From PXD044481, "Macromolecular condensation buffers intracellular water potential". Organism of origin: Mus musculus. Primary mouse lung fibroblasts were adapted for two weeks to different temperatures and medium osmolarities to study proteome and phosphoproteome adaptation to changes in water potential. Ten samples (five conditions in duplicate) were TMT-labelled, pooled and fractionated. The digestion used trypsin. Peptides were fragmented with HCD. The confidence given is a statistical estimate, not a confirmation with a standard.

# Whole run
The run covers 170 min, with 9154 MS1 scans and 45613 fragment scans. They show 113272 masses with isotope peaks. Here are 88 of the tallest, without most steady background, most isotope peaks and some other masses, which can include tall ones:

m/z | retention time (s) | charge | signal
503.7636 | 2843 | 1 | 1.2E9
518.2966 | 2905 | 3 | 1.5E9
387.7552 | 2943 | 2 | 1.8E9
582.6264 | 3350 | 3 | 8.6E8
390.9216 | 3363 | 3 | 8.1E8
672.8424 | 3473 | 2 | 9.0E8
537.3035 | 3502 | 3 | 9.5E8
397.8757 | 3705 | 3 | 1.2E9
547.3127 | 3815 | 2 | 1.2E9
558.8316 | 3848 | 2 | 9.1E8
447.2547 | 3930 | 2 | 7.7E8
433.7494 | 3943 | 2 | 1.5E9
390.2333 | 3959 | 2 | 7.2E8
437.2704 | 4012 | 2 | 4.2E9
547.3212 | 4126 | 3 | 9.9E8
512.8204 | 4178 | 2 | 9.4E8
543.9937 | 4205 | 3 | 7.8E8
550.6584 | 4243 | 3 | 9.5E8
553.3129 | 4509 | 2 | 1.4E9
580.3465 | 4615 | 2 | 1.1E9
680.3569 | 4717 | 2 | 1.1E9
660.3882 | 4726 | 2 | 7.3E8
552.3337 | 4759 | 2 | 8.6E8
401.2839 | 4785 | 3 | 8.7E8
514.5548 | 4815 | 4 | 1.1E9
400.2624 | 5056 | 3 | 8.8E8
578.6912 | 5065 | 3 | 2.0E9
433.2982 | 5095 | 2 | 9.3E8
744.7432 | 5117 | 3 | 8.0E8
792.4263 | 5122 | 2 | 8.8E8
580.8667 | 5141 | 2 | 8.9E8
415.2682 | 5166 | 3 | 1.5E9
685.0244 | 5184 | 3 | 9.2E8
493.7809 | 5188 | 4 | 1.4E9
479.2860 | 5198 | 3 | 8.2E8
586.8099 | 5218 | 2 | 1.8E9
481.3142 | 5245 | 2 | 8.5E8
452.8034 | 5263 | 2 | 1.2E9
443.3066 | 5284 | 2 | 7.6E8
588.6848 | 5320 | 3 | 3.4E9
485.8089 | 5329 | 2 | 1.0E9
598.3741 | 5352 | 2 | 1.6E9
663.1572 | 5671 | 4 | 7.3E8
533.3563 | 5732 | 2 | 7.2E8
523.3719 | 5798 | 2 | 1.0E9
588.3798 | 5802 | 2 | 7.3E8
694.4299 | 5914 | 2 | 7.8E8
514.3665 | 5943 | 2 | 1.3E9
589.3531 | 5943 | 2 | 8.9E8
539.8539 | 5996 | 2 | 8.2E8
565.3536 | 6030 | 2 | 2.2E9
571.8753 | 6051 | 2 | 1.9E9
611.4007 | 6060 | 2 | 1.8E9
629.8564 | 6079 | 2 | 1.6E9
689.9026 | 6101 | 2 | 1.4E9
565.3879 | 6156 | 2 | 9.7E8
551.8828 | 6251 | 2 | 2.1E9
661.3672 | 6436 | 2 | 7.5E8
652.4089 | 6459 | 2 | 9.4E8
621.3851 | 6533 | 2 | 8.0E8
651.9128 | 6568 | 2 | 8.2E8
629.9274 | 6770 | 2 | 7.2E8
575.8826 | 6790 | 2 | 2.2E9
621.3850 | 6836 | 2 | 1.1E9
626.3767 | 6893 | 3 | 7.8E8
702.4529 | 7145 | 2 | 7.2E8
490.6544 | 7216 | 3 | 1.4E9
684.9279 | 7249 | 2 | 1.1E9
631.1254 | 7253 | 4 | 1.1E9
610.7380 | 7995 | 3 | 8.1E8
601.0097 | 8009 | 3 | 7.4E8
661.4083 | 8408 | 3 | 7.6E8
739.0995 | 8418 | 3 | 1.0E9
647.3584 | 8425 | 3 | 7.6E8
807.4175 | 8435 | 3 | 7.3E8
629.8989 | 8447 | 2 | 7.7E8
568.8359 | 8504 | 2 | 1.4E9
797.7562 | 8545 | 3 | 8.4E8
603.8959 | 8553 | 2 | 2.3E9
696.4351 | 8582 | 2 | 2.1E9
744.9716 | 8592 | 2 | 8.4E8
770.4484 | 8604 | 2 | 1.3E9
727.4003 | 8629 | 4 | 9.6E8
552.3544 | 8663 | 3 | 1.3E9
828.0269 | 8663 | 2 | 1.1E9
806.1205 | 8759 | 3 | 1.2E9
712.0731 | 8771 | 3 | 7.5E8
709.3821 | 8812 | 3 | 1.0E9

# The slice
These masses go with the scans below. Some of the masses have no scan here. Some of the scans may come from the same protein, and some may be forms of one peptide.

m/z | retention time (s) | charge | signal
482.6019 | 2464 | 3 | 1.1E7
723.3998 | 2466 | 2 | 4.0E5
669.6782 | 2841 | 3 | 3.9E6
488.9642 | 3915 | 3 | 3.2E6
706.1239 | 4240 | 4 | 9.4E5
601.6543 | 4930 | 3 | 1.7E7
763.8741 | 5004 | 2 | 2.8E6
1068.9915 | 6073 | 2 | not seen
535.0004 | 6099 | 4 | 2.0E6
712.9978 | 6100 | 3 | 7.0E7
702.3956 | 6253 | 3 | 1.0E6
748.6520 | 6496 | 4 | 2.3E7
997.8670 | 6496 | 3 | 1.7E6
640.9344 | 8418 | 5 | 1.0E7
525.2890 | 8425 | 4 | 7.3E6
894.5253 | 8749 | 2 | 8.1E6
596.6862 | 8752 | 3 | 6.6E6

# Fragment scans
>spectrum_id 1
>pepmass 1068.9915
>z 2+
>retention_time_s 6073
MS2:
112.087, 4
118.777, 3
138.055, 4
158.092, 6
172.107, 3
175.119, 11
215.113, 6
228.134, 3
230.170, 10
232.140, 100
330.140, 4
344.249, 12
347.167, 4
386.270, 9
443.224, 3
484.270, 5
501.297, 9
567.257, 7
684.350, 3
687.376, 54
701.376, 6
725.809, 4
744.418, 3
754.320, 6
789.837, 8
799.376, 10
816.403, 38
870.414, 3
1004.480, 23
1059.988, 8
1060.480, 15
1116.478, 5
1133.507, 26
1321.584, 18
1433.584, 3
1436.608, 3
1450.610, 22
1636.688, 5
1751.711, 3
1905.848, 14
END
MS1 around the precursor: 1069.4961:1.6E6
Sequence: (+229.16)-RDAEDAMDAMDGAVLDGR (99%)
Fragment ions: [(112.087, "imm R-17"), (158.092, "y1-17"), (175.119, "y1"), (215.113, "y2-17"), (228.134, "internal-GAV"), (230.170, "cleaved tag"), (232.140, "y2"), (330.140, "y3-17"), (347.167, "y3"), (386.270, "b1"), (443.224, "y4-17"), (484.270, "b2-17"), (501.297, "b2"), (684.350, "b4-17"), (687.376, "y7"), (701.376, "b4"), (725.809, "b11(2+)"), (754.320, "b12(2+)"), (789.837, "b13(2+)"), (799.376, "b5-17"), (816.403, "b5"), (870.414, "b6-17"), (1004.480, "y10"), (1059.988, "parent-18(2+)"), (1060.480, "parent-17(2+)"), (1116.478, "b8-17"), (1133.507, "b8"), (1321.584, "y13"), (1433.584, "b11-17"), (1436.608, "y14"), (1450.610, "b11"), (1636.688, "y16"), (1751.711, "y17"), (1905.848, "b16")]

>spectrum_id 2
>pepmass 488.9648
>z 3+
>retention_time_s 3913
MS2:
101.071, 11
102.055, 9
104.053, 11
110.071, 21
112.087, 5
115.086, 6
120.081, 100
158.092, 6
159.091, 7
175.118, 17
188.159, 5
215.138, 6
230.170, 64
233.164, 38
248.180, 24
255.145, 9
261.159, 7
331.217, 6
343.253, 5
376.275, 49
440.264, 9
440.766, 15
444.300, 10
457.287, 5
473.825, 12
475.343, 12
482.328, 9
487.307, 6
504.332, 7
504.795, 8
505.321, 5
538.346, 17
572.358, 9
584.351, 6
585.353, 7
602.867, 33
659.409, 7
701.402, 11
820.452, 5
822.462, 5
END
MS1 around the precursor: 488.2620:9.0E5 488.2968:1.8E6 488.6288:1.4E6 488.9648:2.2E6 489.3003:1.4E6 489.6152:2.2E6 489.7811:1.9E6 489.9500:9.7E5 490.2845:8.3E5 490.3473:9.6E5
Sequence: (+229.16)-LRPAPDQLAPR isolated at M+2 (45%)
Fragment ions: [(101.071, "imm Q"), (112.087, "imm R-17"), (158.092, "y1-17"), (175.118, "y1"), (230.170, "cleaved tag"), (255.145, "y2-17"), (343.253, "b1"), (440.264, "b6(2+)"), (440.766, "b6(2+) 13C"), (482.328, "b2-17"), (584.351, "y5"), (585.353, "y5 13C")]

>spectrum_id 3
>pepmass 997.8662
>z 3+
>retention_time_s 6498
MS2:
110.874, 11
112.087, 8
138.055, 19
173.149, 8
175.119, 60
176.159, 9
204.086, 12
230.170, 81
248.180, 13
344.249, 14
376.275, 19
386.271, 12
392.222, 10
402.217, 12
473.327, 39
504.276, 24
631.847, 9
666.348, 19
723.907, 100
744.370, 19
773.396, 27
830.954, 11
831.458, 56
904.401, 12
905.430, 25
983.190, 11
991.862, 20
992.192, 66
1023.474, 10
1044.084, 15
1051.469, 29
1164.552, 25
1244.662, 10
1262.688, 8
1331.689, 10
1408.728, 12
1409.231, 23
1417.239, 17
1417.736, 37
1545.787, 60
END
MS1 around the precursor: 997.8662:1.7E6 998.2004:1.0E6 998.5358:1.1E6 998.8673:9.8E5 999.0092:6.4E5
Sequence: (+229.16)-RQVQSLTC(+57.02)EVDALK(+229.16)GTNESLER (90%)
Fragment ions: [(112.087, "imm R-17"), (175.119, "y1"), (230.170, "cleaved tag"), (386.271, "b1"), (504.276, "y4"), (631.847, "y9(2+)"), (666.348, "b9(2+)"), (723.907, "y11(2+)"), (773.396, "b11(2+)"), (830.954, "y13(2+)"), (905.430, "y8"), (991.862, "parent-18(3+)"), (992.192, "parent-17(3+)"), (1044.084, "b14(2+)"), (1244.662, "b18(2+)"), (1262.688, "y9"), (1331.689, "b9"), (1409.231, "b21(2+)"), (1545.787, "b11")]
Apparently also in the isolation window: (+229.16)-GDLNDC(+57.02)FIPC(+57.02)TPK(+229.16), charge 2, m/z 998.01; its peaks: y1 376.275, b2 402.217, y2 473.327, b5 744.370, y5 831.458, b6 904.401, b7 1051.469, b8 1164.552

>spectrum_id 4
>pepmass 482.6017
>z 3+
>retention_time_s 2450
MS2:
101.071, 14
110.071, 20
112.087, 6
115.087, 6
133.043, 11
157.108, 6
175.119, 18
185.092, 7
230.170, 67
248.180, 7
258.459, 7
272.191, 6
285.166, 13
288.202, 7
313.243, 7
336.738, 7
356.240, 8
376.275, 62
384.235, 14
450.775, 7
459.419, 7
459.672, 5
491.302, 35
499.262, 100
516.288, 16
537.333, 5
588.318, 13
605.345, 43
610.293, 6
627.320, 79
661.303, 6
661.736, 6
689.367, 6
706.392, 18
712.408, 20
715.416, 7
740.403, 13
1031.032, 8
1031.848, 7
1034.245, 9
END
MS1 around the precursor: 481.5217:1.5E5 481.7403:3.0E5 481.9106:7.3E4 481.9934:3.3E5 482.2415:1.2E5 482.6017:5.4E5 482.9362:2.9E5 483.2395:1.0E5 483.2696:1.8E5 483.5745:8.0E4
Sequence: RQVDQLTNDK(+229.16) (99%)
Fragment ions: [(101.071, "imm Q"), (112.087, "imm R-17"), (230.170, "cleaved tag"), (285.166, "b2"), (356.240, "a3"), (376.275, "y1"), (384.235, "b3"), (491.302, "y2"), (499.262, "b4"), (588.318, "y3-17"), (605.345, "y3"), (610.293, "b5-17"), (627.320, "b5"), (689.367, "y4-17"), (706.392, "y4"), (712.408, "a6"), (740.403, "b6")]

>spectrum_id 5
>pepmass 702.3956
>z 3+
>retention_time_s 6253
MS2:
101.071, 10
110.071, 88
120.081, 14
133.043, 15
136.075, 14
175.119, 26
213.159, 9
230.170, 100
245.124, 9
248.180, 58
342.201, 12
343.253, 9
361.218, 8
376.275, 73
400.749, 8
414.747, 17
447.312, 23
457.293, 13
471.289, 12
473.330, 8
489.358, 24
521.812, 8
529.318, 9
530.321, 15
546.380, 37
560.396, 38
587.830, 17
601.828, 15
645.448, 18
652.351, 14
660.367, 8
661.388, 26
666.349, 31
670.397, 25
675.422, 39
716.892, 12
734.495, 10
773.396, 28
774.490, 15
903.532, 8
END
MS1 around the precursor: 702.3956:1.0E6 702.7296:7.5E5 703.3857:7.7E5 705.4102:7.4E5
Compared with scan 3, the neutral mass is about 886.41 Da lighter. The peaks in common include that scan's b9(2+) and b11(2+). Moved by the same mass: that scan's y9 to 376.275 (y1 here).
Sequence: (+229.16)-RQVQSLTC(+57.02)EVDALK(+229.16) (99%)
Fragment ions: [(101.071, "imm Q"), (133.043, "imm C(cam)"), (230.170, "cleaved tag"), (376.275, "y1"), (414.747, "b5(2+)"), (471.289, "b6(2+)"), (489.358, "y2"), (521.812, "b7(2+)"), (560.396, "y3"), (601.828, "b8(2+)"), (666.349, "b9(2+)"), (675.422, "y4"), (773.396, "b11(2+)"), (774.490, "y5"), (903.532, "y6")]

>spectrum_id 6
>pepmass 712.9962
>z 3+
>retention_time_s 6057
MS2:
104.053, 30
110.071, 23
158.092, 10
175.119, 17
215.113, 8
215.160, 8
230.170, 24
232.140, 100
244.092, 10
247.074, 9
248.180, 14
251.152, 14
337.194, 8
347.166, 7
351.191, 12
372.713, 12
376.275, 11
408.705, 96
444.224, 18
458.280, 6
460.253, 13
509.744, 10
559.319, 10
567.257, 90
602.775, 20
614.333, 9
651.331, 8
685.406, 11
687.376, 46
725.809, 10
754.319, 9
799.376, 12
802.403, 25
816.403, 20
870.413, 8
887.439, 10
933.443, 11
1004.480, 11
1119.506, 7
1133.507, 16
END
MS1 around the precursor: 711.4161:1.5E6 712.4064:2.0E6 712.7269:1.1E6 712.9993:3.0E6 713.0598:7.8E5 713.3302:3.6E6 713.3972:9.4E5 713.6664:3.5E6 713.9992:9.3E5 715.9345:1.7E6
Same neutral mass as scan 1, in a different charge state and at about the same time. Recurring here: that scan's b8, b11(2+), b12(2+), y1, y2, y3, y7 and y10.
Sequence: (+229.16)-RDAEDAMDAMDGAVLDGR (99%)
Fragment ions: [(104.053, "imm M"), (158.092, "y1-17"), (175.119, "y1"), (215.113, "y2-17"), (230.170, "cleaved tag"), (232.140, "y2"), (244.092, "internal-DGA"), (247.074, "internal-MD"), (251.152, "b2(2+)"), (347.166, "y3"), (351.191, "b4(2+)"), (408.705, "b5(2+)"), (444.224, "b6(2+)"), (460.253, "y4"), (509.744, "b7(2+)"), (559.319, "y5"), (567.257, "b8(2+)"), (602.775, "b9(2+)"), (687.376, "y7"), (725.809, "b11(2+)"), (754.319, "b12(2+)"), (799.376, "b5-17"), (802.403, "y8"), (816.403, "b5"), (870.413, "b6-17"), (887.439, "b6"), (933.443, "y9"), (1004.480, "y10"), (1119.506, "y11"), (1133.507, "b8")]

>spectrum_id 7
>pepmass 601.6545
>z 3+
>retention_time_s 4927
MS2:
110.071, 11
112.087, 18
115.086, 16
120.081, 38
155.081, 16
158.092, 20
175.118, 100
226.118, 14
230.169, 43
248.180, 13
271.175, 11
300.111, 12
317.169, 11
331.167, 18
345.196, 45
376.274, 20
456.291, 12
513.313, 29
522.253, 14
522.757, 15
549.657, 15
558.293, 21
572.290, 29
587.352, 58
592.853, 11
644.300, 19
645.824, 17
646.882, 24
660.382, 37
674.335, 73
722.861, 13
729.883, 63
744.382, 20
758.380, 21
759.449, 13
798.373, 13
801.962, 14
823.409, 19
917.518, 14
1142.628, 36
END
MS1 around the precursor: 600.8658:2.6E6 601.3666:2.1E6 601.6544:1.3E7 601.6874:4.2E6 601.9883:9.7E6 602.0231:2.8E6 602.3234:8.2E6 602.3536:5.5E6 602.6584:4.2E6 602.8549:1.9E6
Sequence: (+229.16)-DC(+57.02)RPGAGTVFGPALR (99%)
Fragment ions: [(112.087, "imm R-17"), (120.081, "imm F"), (155.081, "internal-PG"), (158.092, "y1-17"), (175.118, "y1"), (226.118, "internal-PGA"), (230.169, "cleaved tag"), (271.175, "y2-17"), (331.167, "b3(2+)"), (345.196, "b1"), (456.291, "y4"), (513.313, "y5"), (522.757, "b8(2+)"), (572.290, "b9(2+)"), (644.300, "b3-17"), (645.824, "b10(2+)"), (660.382, "y6"), (674.335, "b11(2+)"), (722.861, "b12(2+)"), (729.883, "y14(2+)"), (758.380, "b4"), (759.449, "y7"), (798.373, "b5-17"), (917.518, "y9"), (1142.628, "y12")]

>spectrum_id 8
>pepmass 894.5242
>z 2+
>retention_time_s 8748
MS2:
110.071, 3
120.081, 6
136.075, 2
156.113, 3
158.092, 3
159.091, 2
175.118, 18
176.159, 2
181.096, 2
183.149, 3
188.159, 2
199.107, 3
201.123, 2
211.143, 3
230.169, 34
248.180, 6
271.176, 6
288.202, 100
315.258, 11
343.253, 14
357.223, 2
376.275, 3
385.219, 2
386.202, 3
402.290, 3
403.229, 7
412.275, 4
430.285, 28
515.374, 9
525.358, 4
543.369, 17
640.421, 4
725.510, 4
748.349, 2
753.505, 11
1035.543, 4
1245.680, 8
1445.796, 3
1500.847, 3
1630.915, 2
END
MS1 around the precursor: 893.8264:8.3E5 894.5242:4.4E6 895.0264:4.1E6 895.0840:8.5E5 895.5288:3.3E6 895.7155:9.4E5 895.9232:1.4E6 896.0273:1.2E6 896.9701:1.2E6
Sequence: (+229.16)-ISLPLPTFSSLN(+0.98)LR (99%)
Fragment ions: [(120.081, "imm F"), (158.092, "y1-17"), (175.118, "y1"), (181.096, "internal-PT-18"), (183.149, "internal-LP-28"), (199.107, "internal-PT"), (201.123, "internal-SL"), (211.143, "internal-LP"), (230.169, "cleaved tag"), (271.176, "y2-17"), (288.202, "y2"), (315.258, "a1"), (343.253, "b1"), (385.219, "y3-18"), (386.202, "y3-17"), (402.290, "a2"), (403.229, "y3"), (412.275, "b2-18"), (430.285, "b2"), (515.374, "a3"), (525.358, "b3-18"), (543.369, "b3"), (640.421, "b4"), (725.510, "a5"), (753.505, "b5"), (1035.543, "y9"), (1245.680, "y11"), (1445.796, "y13"), (1500.847, "b12")]

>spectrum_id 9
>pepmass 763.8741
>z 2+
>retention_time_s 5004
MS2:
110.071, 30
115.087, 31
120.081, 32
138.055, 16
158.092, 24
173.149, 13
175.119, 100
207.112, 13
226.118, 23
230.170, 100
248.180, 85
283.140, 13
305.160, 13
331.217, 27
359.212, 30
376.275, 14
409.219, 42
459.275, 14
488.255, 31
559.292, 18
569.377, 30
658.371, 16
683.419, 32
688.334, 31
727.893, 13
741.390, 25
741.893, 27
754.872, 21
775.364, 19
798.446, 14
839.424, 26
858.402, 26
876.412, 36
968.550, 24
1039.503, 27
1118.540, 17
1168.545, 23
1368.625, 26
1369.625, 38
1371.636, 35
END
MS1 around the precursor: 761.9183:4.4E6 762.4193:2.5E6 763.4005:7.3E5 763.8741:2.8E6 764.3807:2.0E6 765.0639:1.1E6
Sequence: (+229.16)-EEAESTLQ(+0.98)SFR (90%)
Fragment ions: [(120.081, "imm F"), (158.092, "y1-17"), (175.119, "y1"), (230.170, "cleaved tag"), (305.160, "y2-17"), (331.217, "a1"), (359.212, "b1"), (409.219, "y3"), (488.255, "b2"), (559.292, "b3"), (688.334, "b4"), (754.872, "parent-18(2+)"), (775.364, "b5"), (839.424, "y7"), (858.402, "b6-18"), (876.412, "b6"), (1039.503, "y9"), (1118.540, "b8"), (1168.545, "y10")]

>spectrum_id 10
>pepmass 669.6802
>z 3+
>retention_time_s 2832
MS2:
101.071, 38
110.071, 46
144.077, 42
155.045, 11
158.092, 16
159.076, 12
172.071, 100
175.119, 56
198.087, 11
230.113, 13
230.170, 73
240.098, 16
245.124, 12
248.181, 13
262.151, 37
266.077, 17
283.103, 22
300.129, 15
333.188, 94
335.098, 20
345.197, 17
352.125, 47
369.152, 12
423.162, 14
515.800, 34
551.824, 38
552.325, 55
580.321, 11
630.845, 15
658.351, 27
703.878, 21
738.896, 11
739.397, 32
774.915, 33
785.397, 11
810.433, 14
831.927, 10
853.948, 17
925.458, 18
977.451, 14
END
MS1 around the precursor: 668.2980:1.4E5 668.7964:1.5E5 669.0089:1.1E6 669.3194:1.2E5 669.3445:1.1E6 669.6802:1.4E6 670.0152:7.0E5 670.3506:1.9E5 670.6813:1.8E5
Sequence: (+229.16)-DVK(+229.16)NDETVEQESR (99%)
Fragment ions: [(101.071, "imm Q"), (158.092, "y1-17"), (175.119, "y1"), (230.170, "cleaved tag"), (245.124, "y2-17"), (262.151, "y2"), (345.197, "b1"), (515.800, "b5(2+)"), (580.321, "b6(2+)"), (630.845, "b7(2+)"), (831.927, "y12(2+)"), (977.451, "y8")]

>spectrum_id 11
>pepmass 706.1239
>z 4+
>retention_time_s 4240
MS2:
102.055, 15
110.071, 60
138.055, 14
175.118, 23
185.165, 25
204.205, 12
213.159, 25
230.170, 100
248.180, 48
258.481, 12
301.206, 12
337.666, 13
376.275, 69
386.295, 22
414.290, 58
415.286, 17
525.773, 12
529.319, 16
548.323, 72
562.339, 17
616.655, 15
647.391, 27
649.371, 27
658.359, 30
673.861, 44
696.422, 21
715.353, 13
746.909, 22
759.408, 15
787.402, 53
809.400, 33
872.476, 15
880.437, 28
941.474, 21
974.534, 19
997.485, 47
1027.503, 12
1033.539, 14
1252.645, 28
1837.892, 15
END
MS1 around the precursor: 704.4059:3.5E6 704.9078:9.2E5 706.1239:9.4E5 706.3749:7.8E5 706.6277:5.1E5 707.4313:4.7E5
Sequence: (+229.16)-GLEEEPGHGK(+229.16)PEEPTEVGDK(+229.16) (99%)
Fragment ions: [(102.055, "imm E"), (110.071, "imm H"), (230.170, "cleaved tag"), (376.275, "y1"), (529.319, "b3"), (548.323, "y3"), (616.655, "b13(3+)"), (647.391, "y4"), (658.359, "b4"), (746.909, "b10(2+)"), (759.408, "y5-17"), (787.402, "b5"), (872.476, "y12(2+)"), (941.474, "b7"), (974.534, "y7")]

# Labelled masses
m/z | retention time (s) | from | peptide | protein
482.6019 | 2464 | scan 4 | RQVDQLTNDK(+229.16) | Vim
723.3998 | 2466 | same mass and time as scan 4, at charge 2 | RQVDQLTNDK(+229.16) | Vim
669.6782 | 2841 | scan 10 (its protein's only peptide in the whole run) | (+229.16)-DVK(+229.16)NDETVEQESR | Gprasp2 (rests on one peptide)
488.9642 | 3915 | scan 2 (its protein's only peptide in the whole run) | (+229.16)-LRPAPDQLAPR isolated at M+2 (only a guess) | Sts, if the peptide is right (rests on one peptide)
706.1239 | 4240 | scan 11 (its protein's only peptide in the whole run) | (+229.16)-GLEEEPGHGK(+229.16)PEEPTEVGDK(+229.16) | Bptf (rests on one peptide)
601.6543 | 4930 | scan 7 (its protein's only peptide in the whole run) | (+229.16)-DC(+57.02)RPGAGTVFGPALR | Sts (rests on one peptide)
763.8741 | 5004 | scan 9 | (+229.16)-EEAESTLQ(+0.98)SFR | Vim
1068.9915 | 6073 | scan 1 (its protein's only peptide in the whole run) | (+229.16)-RDAEDAMDAMDGAVLDGR | Srsf2 (rests on one peptide)
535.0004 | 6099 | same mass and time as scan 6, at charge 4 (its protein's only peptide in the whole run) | (+229.16)-RDAEDAMDAMDGAVLDGR | Srsf2 (rests on one peptide)
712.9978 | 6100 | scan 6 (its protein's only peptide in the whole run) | (+229.16)-RDAEDAMDAMDGAVLDGR | Srsf2 (rests on one peptide)
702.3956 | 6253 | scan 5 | (+229.16)-RQVQSLTC(+57.02)EVDALK(+229.16) | Vim
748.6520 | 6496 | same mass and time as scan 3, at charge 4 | (+229.16)-RQVQSLTC(+57.02)EVDALK(+229.16)GTNESLER | Vim
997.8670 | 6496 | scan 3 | (+229.16)-RQVQSLTC(+57.02)EVDALK(+229.16)GTNESLER | Vim
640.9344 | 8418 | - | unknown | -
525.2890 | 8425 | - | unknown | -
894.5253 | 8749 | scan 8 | (+229.16)-ISLPLPTFSSLN(+0.98)LR | Vim
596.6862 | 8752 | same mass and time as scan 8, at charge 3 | (+229.16)-ISLPLPTFSSLN(+0.98)LR | Vim

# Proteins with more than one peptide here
- Scans 3, 4, 5, 8 and 9: 5 peptides of Vimentin (Vim, P20152). These scans cover residues 159-168, 197-207, 321-342 and 411-424 of its 466 residues.